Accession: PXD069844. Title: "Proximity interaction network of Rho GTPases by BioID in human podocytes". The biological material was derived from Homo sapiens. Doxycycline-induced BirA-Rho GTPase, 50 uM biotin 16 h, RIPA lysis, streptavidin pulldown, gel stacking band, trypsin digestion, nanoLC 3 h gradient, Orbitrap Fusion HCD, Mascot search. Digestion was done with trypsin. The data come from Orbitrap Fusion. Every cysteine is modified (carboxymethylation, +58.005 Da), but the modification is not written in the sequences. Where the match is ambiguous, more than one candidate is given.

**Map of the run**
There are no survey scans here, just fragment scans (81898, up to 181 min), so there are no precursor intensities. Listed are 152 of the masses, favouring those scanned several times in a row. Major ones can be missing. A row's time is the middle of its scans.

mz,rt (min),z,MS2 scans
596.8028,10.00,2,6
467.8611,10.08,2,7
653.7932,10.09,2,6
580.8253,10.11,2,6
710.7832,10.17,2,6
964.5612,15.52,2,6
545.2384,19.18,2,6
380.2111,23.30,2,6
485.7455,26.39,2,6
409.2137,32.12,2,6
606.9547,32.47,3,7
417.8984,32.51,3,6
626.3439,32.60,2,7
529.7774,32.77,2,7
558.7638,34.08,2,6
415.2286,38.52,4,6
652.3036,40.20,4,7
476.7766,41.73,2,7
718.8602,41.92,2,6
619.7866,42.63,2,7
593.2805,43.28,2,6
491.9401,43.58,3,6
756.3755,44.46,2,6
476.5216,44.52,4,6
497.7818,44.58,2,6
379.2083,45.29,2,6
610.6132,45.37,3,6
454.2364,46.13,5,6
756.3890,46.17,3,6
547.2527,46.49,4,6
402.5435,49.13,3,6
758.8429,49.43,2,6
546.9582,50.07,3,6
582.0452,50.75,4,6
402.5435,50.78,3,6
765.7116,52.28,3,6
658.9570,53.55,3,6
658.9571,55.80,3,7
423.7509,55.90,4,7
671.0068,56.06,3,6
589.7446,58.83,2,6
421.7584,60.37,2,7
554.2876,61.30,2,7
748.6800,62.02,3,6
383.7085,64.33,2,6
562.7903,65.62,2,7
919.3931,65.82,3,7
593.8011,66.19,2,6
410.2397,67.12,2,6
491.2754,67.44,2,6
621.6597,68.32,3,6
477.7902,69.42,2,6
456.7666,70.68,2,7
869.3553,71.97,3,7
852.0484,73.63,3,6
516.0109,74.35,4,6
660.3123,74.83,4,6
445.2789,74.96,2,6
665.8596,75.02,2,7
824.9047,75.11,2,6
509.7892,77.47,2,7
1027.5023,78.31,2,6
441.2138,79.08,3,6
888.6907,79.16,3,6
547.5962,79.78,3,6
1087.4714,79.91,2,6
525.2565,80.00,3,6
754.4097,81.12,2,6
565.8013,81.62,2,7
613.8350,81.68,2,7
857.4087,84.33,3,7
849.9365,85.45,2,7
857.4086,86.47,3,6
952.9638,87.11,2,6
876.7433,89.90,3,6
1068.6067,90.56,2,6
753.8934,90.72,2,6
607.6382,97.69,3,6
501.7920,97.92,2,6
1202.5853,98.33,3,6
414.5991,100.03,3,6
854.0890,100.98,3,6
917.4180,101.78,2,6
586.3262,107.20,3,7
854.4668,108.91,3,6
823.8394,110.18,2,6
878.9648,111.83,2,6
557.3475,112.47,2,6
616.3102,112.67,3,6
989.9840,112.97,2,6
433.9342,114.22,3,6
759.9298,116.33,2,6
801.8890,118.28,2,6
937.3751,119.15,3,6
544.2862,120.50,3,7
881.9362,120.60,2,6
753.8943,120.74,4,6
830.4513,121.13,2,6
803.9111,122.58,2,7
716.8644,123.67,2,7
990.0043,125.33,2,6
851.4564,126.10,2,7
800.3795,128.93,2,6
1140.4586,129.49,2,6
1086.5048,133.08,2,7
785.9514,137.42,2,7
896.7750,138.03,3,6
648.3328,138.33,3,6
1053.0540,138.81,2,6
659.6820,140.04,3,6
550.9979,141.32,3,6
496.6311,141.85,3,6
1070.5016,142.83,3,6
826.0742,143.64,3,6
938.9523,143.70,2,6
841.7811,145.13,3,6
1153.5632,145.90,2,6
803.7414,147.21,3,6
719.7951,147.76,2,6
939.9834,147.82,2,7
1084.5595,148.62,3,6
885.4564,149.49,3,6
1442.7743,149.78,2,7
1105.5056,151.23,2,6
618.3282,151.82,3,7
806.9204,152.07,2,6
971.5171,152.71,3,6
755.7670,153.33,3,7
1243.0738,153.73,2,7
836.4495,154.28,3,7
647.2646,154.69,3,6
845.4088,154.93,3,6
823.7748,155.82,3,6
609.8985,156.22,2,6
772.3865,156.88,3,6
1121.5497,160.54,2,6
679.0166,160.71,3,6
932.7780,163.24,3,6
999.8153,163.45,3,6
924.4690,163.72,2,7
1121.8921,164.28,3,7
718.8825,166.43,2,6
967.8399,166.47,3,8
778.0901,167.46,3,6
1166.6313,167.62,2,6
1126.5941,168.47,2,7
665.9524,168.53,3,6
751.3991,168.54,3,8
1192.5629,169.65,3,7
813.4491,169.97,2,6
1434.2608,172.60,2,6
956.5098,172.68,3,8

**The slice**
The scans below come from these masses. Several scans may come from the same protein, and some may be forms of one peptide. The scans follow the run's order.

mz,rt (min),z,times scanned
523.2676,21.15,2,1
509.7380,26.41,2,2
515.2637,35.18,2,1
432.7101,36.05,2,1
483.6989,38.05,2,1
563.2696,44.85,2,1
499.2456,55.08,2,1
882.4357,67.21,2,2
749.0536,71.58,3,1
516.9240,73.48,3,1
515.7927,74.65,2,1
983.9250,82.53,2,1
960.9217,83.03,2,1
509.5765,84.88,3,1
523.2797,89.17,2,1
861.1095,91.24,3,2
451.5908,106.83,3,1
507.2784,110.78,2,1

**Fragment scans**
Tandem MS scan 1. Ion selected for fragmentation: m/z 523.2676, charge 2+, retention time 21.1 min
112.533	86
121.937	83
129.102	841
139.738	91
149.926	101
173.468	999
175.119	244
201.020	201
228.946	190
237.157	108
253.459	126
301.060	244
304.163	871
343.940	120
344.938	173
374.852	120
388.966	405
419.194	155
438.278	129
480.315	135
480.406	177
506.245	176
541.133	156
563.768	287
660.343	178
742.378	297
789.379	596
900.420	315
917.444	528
Labelled peaks:
  175.119 y(1) +R
  304.163 y(2) +E
  419.194 y(3) +D
  660.343 y(5) +LQ
  789.379 y(6) +E
  917.444 y(7) +Q
  742.378 b(6)
  900.420 y(7)-NH3
Proposed sequence: KQELQDER
Assignment confidence: almost certain
Protein: Rho-associated protein kinase 2 (ROCK2, O75116)

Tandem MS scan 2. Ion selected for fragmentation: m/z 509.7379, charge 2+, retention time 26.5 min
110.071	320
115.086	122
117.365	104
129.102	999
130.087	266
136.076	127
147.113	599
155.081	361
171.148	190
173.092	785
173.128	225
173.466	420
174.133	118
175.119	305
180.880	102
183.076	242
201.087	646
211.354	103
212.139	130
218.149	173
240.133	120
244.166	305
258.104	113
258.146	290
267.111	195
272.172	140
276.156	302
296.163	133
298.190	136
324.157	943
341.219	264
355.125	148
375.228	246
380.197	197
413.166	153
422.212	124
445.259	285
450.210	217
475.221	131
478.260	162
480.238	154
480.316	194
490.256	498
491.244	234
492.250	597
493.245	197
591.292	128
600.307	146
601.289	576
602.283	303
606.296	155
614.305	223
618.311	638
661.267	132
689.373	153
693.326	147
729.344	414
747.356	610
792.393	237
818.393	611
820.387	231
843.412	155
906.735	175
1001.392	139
Labelled peaks:
  147.113 y(1) +K
  276.156 y(2) +E
  375.228 y(3) +V
  490.256 y(4) +D
  618.311 y(5) +Q
  747.356 y(6) +E
  818.393 y(7) +A
  201.087 b(2) +EA
  129.102 y(1)-H2O
  130.087 y(1)-NH3
  258.146 y(2)-H2O
  600.307 y(5)-H2O
  601.289 y(5)-NH3
  729.344 y(6)-H2O
  183.076 b(2)-H2O
  173.092 a(2)
Proposed sequence: EAAEQDVEK
Assignment confidence: almost certain
Protein: Large ribosomal subunit protein eL13 (RPL13, P26373)

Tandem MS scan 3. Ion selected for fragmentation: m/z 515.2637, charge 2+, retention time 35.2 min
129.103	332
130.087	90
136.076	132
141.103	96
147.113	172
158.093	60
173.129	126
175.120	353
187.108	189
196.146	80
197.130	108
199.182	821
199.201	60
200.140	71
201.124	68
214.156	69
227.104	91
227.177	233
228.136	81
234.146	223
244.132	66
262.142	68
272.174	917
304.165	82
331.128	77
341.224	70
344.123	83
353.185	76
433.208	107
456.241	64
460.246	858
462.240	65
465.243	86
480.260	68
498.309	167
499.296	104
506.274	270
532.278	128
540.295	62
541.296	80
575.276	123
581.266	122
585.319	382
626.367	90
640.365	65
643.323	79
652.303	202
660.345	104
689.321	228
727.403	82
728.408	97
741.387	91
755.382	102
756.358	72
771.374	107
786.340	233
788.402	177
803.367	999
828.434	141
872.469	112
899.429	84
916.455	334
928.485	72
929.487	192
Labelled peaks:
  147.113 y(1) +K
  234.146 y(2) +S
  460.246 y(4) +PE
  575.276 y(5) +D
  689.321 y(6) +N
  803.367 y(7) +N
  916.455 y(8) +L
  227.177 b(2) +IL
  341.224 b(3) +N
  129.103 y(1)-H2O
  130.087 y(1)-NH3
  786.340 y(7)-NH3
  899.429 y(8)-NH3
  199.182 a(2)
  506.274 precursor-H2O^2
  344.123 int NND
Proposed sequence: ILNNDPESK
Assignment confidence: almost certain
Protein: Nik-related protein kinase (NRK, Q7Z2Y5)

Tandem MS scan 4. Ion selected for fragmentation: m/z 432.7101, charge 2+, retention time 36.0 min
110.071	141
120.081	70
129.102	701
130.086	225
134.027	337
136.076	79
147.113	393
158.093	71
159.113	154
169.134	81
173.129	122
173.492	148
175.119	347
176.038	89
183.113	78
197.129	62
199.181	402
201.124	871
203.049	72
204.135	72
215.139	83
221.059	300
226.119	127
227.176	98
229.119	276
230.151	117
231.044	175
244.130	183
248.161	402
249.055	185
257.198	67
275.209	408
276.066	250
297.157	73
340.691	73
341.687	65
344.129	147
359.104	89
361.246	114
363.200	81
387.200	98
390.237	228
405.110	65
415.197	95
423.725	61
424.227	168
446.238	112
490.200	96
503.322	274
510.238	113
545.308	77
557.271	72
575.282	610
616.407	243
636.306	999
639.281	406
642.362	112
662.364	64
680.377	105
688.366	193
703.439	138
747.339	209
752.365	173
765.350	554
Labelled peaks:
  147.113 y(1) +K
  248.161 y(2) +T
  361.246 y(3) +I
  636.306 y(6) +GGC
  765.350 y(7) +E
  229.119 b(2) +VE
  129.102 y(1)-H2O
  130.086 y(1)-NH3
  230.151 y(2)-H2O
  747.339 y(7)-H2O
  201.124 a(2)
  276.066 int GGC
  405.110 int EGGC
Proposed sequence: VEGGCITK
Assignment confidence: highly likely
Protein: CD151 antigen (CD151, P48509) (or a close relative)

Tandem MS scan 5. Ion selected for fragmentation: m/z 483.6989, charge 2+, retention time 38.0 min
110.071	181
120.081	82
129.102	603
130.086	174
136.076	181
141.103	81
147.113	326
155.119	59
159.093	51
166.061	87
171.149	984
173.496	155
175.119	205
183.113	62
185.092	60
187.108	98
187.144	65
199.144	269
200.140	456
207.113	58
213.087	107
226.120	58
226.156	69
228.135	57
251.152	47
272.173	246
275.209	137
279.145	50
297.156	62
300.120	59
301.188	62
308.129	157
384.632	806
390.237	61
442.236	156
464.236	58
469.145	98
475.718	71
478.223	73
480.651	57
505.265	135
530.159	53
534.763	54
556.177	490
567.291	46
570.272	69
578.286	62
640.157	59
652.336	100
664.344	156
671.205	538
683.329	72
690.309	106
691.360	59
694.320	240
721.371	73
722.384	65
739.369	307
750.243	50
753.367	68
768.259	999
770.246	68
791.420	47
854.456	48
Labelled peaks:
  147.113 y(1) +K
  308.129 y(2) +C
  469.145 y(3) +C
  556.177 y(4) +S
  671.205 y(5) +D
  768.259 y(6) +P
  384.632 y(6)^2
  199.144 b(2) +VV
  129.102 y(1)-H2O
  130.086 y(1)-NH3
  750.243 y(6)-H2O
  171.149 a(2)
  185.092 int PD-CO
  213.087 int PD
  300.120 int PDS
Proposed sequence: VVPDSCCK
Assignment confidence: almost certain
Protein: CD151 antigen (CD151, P48509)

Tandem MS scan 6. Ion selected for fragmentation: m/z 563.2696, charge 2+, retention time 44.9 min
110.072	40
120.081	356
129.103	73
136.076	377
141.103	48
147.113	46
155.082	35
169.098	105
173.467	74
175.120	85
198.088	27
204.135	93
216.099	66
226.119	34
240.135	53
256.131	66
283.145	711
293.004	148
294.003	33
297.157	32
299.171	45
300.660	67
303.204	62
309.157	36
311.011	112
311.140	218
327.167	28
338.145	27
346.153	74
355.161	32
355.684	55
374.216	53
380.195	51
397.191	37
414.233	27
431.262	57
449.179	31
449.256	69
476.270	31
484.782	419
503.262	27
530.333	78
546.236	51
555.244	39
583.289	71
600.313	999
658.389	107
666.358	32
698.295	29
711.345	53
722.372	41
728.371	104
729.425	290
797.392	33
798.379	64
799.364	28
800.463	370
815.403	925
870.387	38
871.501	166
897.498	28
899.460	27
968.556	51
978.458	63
Labelled peaks:
  175.120 y(1) +R
  374.216 y(3) +QA
  503.262 y(4) +E
  600.313 y(5) +P
  300.660 y(5)^2
  728.371 y(6) +Q
  815.403 y(7) +S
  978.458 y(8) +Y
  311.140 b(2) +FY
  583.289 y(5)-NH3
  711.345 y(6)-NH3
  355.684 y(6)-H2O^2
  797.392 y(7)-H2O
  798.379 y(7)-NH3
  283.145 a(2)
  198.088 int SQ-H2O
  216.099 int SQ
  226.119 int QP
  355.161 int QPE
  120.081 imm F
  136.076 imm Y
Proposed sequence: FYSQPEQAR
Assignment confidence: almost certain
Protein: Nik-related protein kinase (NRK, Q7Z2Y5)
Further peaks fit a co-eluting peptide: TGPAAAQVQVGK/2 at m/z 563.81, with y(1) 147.113, y(2) 204.135, b(3) 256.131, y(3) 303.204, b(4) 327.167, y(4) 431.262, y(5) 530.333, y(6) 658.389, y(7) 729.425, y(8) 800.463, y(9) 871.501, y(10) 968.556

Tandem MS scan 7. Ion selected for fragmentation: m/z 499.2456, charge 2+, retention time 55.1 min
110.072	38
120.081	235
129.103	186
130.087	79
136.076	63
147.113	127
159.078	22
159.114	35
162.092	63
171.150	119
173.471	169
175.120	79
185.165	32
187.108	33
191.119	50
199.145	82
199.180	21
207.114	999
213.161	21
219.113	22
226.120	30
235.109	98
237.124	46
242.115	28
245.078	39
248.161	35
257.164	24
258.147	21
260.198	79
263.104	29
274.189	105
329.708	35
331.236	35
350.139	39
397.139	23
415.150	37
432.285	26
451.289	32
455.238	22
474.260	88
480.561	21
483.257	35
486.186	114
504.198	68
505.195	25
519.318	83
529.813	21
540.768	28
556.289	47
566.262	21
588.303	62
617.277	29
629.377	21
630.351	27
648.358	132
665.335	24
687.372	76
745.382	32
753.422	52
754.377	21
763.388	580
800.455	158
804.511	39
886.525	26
Labelled peaks:
  147.113 y(1) +K
  260.198 y(2) +I
  331.236 y(3) +A
  432.285 y(4) +T
  519.318 y(5) +S
  648.358 y(6) +E
  763.388 y(7) +D
  235.109 b(2) +SF
  350.139 b(3) +D
  129.103 y(1)-H2O
  130.087 y(1)-NH3
  630.351 y(6)-H2O
  745.382 y(7)-H2O
  207.114 a(2)
  245.078 int DE
  263.104 int FD
  120.081 imm F
Proposed sequence: SFDESTAIK
Assignment confidence: almost certain
Protein: Nik-related protein kinase (NRK, Q7Z2Y5)
Further peaks fit a co-eluting peptide: VVIVNPETK/2 at m/z 499.80, with b(2) 199.145, y(2) 248.161, y(4) 474.260, y(5) 588.303, y(6) 687.372, y(7) 800.455

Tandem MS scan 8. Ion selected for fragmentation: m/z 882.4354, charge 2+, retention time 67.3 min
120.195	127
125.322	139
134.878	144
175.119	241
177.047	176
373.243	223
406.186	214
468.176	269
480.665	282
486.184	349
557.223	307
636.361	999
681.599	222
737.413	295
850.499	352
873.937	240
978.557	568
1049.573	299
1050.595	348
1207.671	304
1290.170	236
Labelled peaks:
  175.119 y(1) +R
  636.361 y(5)
  737.413 y(6) +T
  850.499 y(7) +L
  978.557 y(9) +GA
  1049.573 y(10) +A
  1207.671 y(12) +GT
  486.184 b(5)
  557.223 b(6) +A
  468.176 b(5)-H2O
  873.937 precursor-NH3^2
Proposed sequence: (pyro)-QASTDAGTAGALTPQHVR
Assignment confidence: highly likely
Protein: Transcriptional coactivator YAP1 (YAP1, P46937)

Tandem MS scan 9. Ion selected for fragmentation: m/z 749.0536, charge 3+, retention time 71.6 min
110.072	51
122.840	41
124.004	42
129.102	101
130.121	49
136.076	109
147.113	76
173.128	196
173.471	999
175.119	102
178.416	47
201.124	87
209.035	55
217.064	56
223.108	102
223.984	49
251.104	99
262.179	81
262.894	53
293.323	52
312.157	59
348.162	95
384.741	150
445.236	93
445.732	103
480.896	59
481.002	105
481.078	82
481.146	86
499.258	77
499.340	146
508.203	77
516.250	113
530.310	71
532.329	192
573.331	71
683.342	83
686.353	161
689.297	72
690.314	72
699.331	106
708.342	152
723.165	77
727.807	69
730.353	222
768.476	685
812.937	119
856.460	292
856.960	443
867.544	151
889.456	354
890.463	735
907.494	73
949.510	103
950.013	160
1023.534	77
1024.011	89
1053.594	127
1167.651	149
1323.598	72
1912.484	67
Labelled peaks:
  175.119 y(1) +R
  499.340 y(4) +PVK
  768.476 y(7) +PAT
  384.741 y(7)^2
  867.544 y(8) +V
  1167.651 y(11) +NGE
  812.937 y(16)^2
  856.460 y(17)^2 +S
  949.510 y(19)^2 +SV
  201.124 b(2) +SL
  348.162 b(3) +M(ox)
  516.250 b(5)-H2O
  173.128 a(2)
  856.960 y(17)^2 isotope
  950.013 y(19)^2 isotope
Proposed sequence: SLM(ox)SVSGAETVNGEVPATPVKR
Assignment confidence: highly likely
Protein: RELT-like protein 1 (RELL1, Q8IUW5)

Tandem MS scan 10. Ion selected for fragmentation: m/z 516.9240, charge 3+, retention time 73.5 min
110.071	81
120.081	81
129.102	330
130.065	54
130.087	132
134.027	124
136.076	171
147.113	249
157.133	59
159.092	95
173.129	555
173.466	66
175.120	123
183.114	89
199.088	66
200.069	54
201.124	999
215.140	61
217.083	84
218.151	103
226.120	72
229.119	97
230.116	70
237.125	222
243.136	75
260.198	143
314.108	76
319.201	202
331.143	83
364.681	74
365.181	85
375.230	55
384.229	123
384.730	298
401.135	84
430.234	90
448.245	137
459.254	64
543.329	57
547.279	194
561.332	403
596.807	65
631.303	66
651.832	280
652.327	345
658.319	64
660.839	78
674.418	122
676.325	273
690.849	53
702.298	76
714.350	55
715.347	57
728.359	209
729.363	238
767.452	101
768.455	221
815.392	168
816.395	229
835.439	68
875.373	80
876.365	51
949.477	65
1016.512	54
Labelled peaks:
  147.113 y(1) +K
  218.151 y(2) +A
  319.201 y(3) +T
  448.245 y(4) +E
  561.332 y(5) +L
  674.418 y(6) +L
  835.439 y(7) +C
  949.477 y(8) +N
  596.807 y(10)^2 +DK
  660.839 y(11)^2 +Q
  229.119 b(2) +DL
  714.350 b(6)
  875.373 b(7) +C
  129.102 y(1)-H2O
  130.087 y(1)-NH3
  430.234 y(4)-H2O
  543.329 y(5)-H2O
  651.832 y(11)-H2O^2
  652.327 y(11)-NH3^2
  201.124 a(2)
Proposed sequence: DLQDKNCLLETAK
Assignment confidence: almost certain
Protein: Rho-associated protein kinase 2 (ROCK2, O75116)
Further peaks fit a co-eluting peptide: SLDSESISPGDFHR/3 at m/z 516.24, with y(1) 175.120, y(3) 459.254, y(5) 631.303, y(6) 728.359, y(7) 815.392

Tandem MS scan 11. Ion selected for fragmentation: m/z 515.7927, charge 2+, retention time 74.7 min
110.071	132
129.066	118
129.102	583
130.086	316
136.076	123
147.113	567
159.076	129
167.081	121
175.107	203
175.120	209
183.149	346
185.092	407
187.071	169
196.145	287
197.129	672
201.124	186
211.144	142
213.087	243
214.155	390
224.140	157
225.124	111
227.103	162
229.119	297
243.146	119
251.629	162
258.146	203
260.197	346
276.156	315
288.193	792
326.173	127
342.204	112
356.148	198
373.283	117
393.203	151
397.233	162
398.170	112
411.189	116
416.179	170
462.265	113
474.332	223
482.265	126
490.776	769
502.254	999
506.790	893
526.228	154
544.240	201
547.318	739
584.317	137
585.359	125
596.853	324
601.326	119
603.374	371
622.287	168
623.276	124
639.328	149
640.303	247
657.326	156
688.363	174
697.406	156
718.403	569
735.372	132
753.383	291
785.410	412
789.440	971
Labelled peaks:
  147.113 y(1) +K
  260.197 y(2) +L
  373.283 y(3) +L
  474.332 y(4) +T
  603.374 y(5) +E
  718.403 y(6) +D
  789.440 y(7) +A
  129.102 y(1)-H2O
  130.086 y(1)-NH3
  585.359 y(5)-H2O
  224.140 b(2)-H2O
  225.124 b(2)-NH3
  411.189 b(4)-NH3
  640.303 b(6)-H2O
  753.383 b(7)-H2O
  214.155 a(2)
  506.790 precursor-H2O^2
Proposed sequence: QLADETLLK
Assignment confidence: almost certain
Protein: Lamin-B1 (LMNB1, P20700)
Further peaks fit a co-eluting peptide: DPLSANHSLKPLPSVPEEK/4 at m/z 515.28, with b(2) 213.087, y(2) 276.156, b(3) 326.173, y(4) 502.254, y(5) 601.326, y(7) 785.410

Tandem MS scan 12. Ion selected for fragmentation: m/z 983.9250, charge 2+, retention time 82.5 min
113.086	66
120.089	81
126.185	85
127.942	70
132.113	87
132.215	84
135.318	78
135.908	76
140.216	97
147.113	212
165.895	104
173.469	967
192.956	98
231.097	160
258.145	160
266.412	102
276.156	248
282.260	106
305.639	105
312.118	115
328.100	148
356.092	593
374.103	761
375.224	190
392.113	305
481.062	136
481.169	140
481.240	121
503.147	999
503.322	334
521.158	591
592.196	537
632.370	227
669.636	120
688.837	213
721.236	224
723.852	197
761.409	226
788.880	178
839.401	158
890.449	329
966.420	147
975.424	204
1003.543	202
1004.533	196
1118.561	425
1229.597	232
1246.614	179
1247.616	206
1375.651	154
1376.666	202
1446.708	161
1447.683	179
Labelled peaks:
  147.113 y(1) +K
  276.156 y(2) +E
  375.224 y(3) +V
  503.322 y(4) +K
  632.370 y(5) +E
  761.409 y(6) +E
  890.449 y(7) +E
  1003.543 y(8) +I
  1118.561 y(9) +D
  1246.614 y(10) +Q
  1375.651 y(11) +E
  1446.708 y(12) +A
  723.852 y(12)^2
  392.113 b(3) +(fo)-CTT
  521.158 b(4) +E
  592.196 b(5) +A
  721.236 b(6) +E
  258.145 y(2)-H2O
  1229.597 y(10)-NH3
  374.103 b(3)-H2O
  503.147 b(4)-H2O
  975.424 precursor-NH3^2
  231.097 int TE
  1247.616 y(10) isotope
Proposed sequence: (fo)-CTTEAEQDIEEEKVEK
Assignment confidence: highly likely
Protein: RELT-like protein 1 (RELL1, Q8IUW5)

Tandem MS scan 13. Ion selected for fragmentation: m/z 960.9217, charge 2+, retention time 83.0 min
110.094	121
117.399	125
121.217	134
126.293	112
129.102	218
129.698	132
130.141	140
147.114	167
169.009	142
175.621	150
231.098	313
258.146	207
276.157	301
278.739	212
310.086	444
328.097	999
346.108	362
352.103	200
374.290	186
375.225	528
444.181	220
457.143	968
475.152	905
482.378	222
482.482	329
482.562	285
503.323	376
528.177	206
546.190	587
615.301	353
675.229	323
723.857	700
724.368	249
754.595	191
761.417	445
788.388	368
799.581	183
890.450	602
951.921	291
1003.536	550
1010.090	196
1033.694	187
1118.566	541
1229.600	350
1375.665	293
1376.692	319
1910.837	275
Labelled peaks:
  147.114 y(1) +K
  276.157 y(2) +E
  375.225 y(3) +V
  503.323 y(4) +K
  890.450 y(7) +EEE
  1003.536 y(8) +I
  1118.566 y(9) +D
  1375.665 y(11) +EQ
  723.857 y(12)^2 +A
  346.108 b(3) +CT(-h2o)T
  475.152 b(4) +E
  546.190 b(5) +A
  675.229 b(6) +E
  129.102 y(1)-H2O
  258.146 y(2)-H2O
  1229.600 y(10)-NH3
  615.301 y(10)-NH3^2
  328.097 b(3)-H2O
  457.143 b(4)-H2O
  528.177 b(5)-H2O
  951.921 precursor-H2O^2
  231.098 int TE
Proposed sequence: CT(-h2o)TEAEQDIEEEKVEK
Assignment confidence: about even
Next best: CTT(-h2o)EAEQDIEEEKVEK (about even)
Positional isomers that this scan does not fully resolve.
Protein: RELT-like protein 1 (RELL1, Q8IUW5)

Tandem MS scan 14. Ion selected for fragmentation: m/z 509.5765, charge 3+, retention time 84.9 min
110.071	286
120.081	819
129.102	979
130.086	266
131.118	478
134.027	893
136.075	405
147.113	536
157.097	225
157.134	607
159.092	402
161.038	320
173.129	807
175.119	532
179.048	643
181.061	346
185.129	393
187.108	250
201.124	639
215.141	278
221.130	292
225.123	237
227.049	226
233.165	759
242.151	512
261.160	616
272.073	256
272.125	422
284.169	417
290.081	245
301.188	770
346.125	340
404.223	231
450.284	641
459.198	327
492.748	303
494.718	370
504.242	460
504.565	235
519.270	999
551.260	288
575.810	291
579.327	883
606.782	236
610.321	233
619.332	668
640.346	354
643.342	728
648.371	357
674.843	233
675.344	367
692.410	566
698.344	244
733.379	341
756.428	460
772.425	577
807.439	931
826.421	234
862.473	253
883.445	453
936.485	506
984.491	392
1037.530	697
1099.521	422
Labelled peaks:
  147.113 y(1) +K
  450.284 y(3) +FR
  579.327 y(4) +E
  692.410 y(5) +L
  807.439 y(6) +D
  404.223 y(6)^2
  936.485 y(7) +E
  1037.530 y(8) +T
  519.270 y(8)^2
  575.810 y(9)^2 +L
  619.332 y(10)^2 +S
  290.081 b(2) +CQ
  129.102 y(1)-H2O
  130.086 y(1)-NH3
  610.321 y(10)-H2O^2
  674.843 y(11)-NH3^2
  272.073 b(2)-H2O
  134.027 a(1)
  346.125 int TED
  120.081 imm F
  675.344 y(11)-NH3^2 isotope
Proposed sequence: CQSLTEDLEFRK
Assignment confidence: almost certain
Protein: Lamin-B1 (LMNB1, P20700)
Further peaks fit a co-eluting peptide: LQALDTGWNELHK/3 at m/z 508.93, with b(2) 242.151, y(5) 640.346, y(6) 826.421, y(7) 883.445, y(8) 984.491, y(9) 1099.521

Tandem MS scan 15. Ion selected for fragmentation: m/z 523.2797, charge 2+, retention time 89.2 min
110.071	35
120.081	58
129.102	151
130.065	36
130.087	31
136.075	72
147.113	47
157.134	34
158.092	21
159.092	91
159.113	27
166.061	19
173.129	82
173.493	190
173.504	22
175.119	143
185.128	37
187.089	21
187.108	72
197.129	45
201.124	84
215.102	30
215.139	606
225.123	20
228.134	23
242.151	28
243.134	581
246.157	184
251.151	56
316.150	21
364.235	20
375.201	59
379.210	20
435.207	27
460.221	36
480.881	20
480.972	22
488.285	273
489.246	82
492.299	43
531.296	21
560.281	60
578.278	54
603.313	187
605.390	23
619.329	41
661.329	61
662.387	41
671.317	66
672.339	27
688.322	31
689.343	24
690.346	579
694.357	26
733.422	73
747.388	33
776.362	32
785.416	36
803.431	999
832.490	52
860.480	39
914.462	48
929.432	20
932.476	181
Labelled peaks:
  175.119 y(1) +R
  246.157 y(2) +A
  375.201 y(3) +E
  488.285 y(4) +L
  603.313 y(5) +D
  690.346 y(6) +S
  803.431 y(7) +L
  932.476 y(8) +E
  243.134 b(2) +LE
  158.092 y(1)-NH3
  672.339 y(6)-H2O
  785.416 y(7)-H2O
  914.462 y(8)-H2O
  225.123 b(2)-H2O
  215.139 a(2)
  173.129 int LS-CO
  201.124 int LS
  316.150 int LSD
Proposed sequence: LELSDLEAR
Assignment confidence: almost certain
Protein: Nik-related protein kinase (NRK, Q7Z2Y5)

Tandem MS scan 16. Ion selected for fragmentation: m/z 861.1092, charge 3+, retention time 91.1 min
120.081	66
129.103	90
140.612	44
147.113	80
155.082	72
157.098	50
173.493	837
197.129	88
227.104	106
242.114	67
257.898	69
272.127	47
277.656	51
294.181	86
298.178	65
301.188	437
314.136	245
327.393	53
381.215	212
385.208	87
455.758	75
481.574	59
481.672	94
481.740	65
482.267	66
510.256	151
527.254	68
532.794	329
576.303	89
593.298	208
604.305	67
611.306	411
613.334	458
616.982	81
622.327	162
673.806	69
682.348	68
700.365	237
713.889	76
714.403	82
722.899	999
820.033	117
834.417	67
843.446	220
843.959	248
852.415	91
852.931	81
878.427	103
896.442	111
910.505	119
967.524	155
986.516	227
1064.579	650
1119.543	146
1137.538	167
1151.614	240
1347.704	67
Labelled peaks:
  147.113 y(1) +K
  301.188 y(3) +PG
  613.334 y(7)
  700.365 y(8) +S
  910.505 y(10) +PL
  455.758 y(10)^2
  967.524 y(11) +G
  1064.579 y(12) +P
  532.794 y(12)^2
  1151.614 y(13) +S
  576.303 y(13)^2
  722.899 y(16)^2 +PPV
  843.446 y(19)^2 +PGS
  227.104 b(2) +PE
  314.136 b(3) +S
  510.256 b(5) +PV
  611.306 b(6) +T
  896.442 b(9) +PST
  1137.538 b(12) +PGS
  129.103 y(1)-H2O
  385.208 y(4)-NH3
  682.348 y(8)-H2O
  713.889 y(16)-H2O^2
  593.298 b(6)-H2O
  878.427 b(9)-H2O
  1119.543 b(12)-H2O
  155.082 int PG
  197.129 int PV
  242.114 int PGS
  294.181 int PPV
  298.178 int PVT
  381.215 int SPPV
Proposed sequence: PESPVTPSTPGSPPVSPGPLSPGGTPGK
Assignment confidence: almost certain
Protein: RELT-like protein 1 (RELL1, Q8IUW5)

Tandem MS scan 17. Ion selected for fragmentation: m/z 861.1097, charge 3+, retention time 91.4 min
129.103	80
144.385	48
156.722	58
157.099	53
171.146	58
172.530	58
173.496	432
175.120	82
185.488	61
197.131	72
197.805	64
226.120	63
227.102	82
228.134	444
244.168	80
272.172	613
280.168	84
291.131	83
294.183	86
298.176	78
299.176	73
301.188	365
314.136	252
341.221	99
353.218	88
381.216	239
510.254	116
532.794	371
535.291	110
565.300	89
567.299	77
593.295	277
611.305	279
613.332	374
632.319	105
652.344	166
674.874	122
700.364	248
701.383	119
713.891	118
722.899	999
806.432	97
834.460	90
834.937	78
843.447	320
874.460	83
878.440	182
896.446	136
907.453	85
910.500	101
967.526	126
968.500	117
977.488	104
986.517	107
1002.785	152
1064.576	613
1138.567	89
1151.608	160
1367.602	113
Same precursor as scan 16 and at about the same time. The peaks in common include that scan's y(8), y(10), y(11), y(12), y(12)^2, y(13), y(16)^2 and y(19)^2.
Labelled peaks:
  301.188 y(3) +PGK
  613.332 y(7)
  700.364 y(8) +S
  910.500 y(10) +PL
  967.526 y(11) +G
  1064.576 y(12) +P
  532.794 y(12)^2
  1151.608 y(13) +S
  722.899 y(16)^2 +PPV
  843.447 y(19)^2 +PGS
  227.102 b(2) +PE
  314.136 b(3) +S
  510.254 b(5) +PV
  611.305 b(6) +T
  896.446 b(9) +PST
  129.103 y(1)-H2O
  567.299 y(13)-H2O^2
  713.891 y(16)-H2O^2
  834.937 y(19)-NH3^2
  977.488 y(22)-NH3^2
  593.295 b(6)-H2O
  197.131 int PV
  280.168 int PVT-H2O
  294.183 int PPV
  298.176 int PVT
  381.216 int SPPV
  535.291 int PGSPPV
Proposed sequence: PESPVTPSTPGSPPVSPGPLSPGGTPGK
Assignment confidence: highly likely
Protein: RELT-like protein 1 (RELL1, Q8IUW5)

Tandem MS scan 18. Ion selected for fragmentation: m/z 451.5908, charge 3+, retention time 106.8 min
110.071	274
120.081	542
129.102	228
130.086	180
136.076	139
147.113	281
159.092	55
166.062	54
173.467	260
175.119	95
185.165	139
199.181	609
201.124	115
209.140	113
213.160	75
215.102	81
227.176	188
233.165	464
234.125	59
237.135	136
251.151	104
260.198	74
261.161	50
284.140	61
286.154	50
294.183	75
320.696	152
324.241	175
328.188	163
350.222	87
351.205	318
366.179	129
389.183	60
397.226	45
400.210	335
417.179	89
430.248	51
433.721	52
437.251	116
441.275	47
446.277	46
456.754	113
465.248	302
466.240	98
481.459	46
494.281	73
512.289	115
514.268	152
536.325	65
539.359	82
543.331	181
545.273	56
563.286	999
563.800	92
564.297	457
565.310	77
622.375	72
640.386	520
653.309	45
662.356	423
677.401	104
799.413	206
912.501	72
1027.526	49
Labelled peaks:
  147.113 y(1) +K
  294.183 y(2) +F
  351.205 y(3) +G
  563.286 y(5) +PD
  662.356 y(6) +V
  799.413 y(7) +H
  400.210 y(7)^2
  912.501 y(8) +I
  456.754 y(8)^2
  1027.526 y(9) +D
  514.268 y(9)^2
  563.800 y(10)^2 +V
  227.176 b(2) +LL
  441.275 b(4) +VD
  129.102 y(1)-H2O
  130.086 y(1)-NH3
  545.273 y(5)-H2O
  199.181 a(2)
  185.165 int LV-CO
  209.140 int HV-CO
  213.160 int LV
  215.102 int VD
  237.135 int HV
  251.151 int IH
  328.188 int LVD
  350.222 int IHV
  366.179 int DIH
  417.179 int PDGF
  465.248 int VDIH
  110.071 imm H
  120.081 imm F
Proposed sequence: LLVDIHVPDGFK
Assignment confidence: almost certain
Protein: Nik-related protein kinase (NRK, Q7Z2Y5)

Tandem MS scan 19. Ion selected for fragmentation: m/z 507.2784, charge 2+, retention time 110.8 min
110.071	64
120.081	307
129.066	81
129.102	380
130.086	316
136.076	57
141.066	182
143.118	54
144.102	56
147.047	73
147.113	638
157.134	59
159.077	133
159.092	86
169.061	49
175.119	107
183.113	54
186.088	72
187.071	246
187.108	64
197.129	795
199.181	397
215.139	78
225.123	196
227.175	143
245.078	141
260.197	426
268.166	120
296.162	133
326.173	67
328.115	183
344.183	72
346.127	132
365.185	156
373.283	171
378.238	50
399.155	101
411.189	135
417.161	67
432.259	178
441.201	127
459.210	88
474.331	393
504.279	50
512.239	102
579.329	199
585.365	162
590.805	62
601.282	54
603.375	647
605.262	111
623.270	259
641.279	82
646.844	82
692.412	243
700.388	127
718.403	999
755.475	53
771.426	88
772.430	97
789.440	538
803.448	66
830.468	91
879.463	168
Against scan 11, the neutral mass is about 17.03 Da lighter. The peaks in common include scan 11's y(1), y(2), y(3), y(4), y(5), y(6) and y(7).
Labelled peaks:
  147.113 y(1) +K
  260.197 y(2) +L
  373.283 y(3) +L
  474.331 y(4) +T
  603.375 y(5) +E
  718.403 y(6) +D
  789.440 y(7) +A
  225.123 b(2) +(pyro)-QL
  296.162 b(3) +A
  411.189 b(4) +D
  641.279 b(6) +ET
  129.102 y(1)-H2O
  130.086 y(1)-NH3
  585.365 y(5)-H2O
  700.388 y(6)-H2O
  771.426 y(7)-H2O
  623.270 b(6)-H2O
  197.129 a(2)
  268.166 a(3)
  159.077 int AD-CO
  187.071 int AD
  199.181 int LL-CO
  215.139 int TL
  227.175 int LL
  245.078 int DE
  326.173 int ETL-H2O
  328.115 int DET-H2O
  344.183 int ETL
  346.127 int DET
  417.161 int ADET
  459.210 int DETL
Proposed sequence: (pyro)-QLADETLLK
Assignment confidence: almost certain
Protein: Lamin-B1 (LMNB1, P20700)

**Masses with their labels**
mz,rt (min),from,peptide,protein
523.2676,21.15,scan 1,KQELQDER,ROCK2
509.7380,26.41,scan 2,EAAEQDVEK,RPL13
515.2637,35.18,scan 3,ILNNDPESK,NRK
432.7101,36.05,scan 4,VEGGCITK,CD151 (or a close relative)
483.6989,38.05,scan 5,VVPDSCCK,CD151
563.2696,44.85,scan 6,FYSQPEQAR,NRK
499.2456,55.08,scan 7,SFDESTAIK,NRK
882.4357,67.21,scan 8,(pyro)-QASTDAGTAGALTPQHVR,YAP1
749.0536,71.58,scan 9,SLM(ox)SVSGAETVNGEVPATPVKR,RELL1
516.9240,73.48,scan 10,DLQDKNCLLETAK,ROCK2
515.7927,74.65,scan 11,QLADETLLK,LMNB1
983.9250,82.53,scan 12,(fo)-CTTEAEQDIEEEKVEK,RELL1
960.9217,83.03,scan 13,CT(-h2o)TEAEQDIEEEKVEK (site uncertain),RELL1
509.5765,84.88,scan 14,CQSLTEDLEFRK,LMNB1
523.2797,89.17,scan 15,LELSDLEAR,NRK
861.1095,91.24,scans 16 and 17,PESPVTPSTPGSPPVSPGPLSPGGTPGK,RELL1
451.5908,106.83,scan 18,LLVDIHVPDGFK,NRK
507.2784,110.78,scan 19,(pyro)-QLADETLLK,LMNB1

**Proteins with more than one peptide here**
- Scans 1 and 10: 2 peptides of Rho-associated protein kinase 2 (ROCK2, O75116). These scans cover residues 601-613 and 901-908 of its 1388 residues.
- Scans 3, 6, 7, 15 and 18: 5 peptides of Nik-related protein kinase (NRK, Q7Z2Y5). These scans cover residues 674-682, 715-723, 865-876, 1284-1292 and 1345-1353 of its 1582 residues.
- Scans 4 and 5: 2 peptides of CD151 antigen (CD151, P48509). These scans cover residues 179-186 and 204-211 of its 253 residues. 1 of the peptides could also come from a close relative.
- Scans 9, 12, 13, 16 and 17: 3 peptides of RELT-like protein 1 (RELL1, Q8IUW5). These scans cover residues 88-103, 146-173 and 244-265 of its 271 residues.
- Scans 11, 14 and 19: 2 peptides of Lamin-B1 (LMNB1, P20700). These scans cover residues 183-191 and 198-209 of its 586 residues.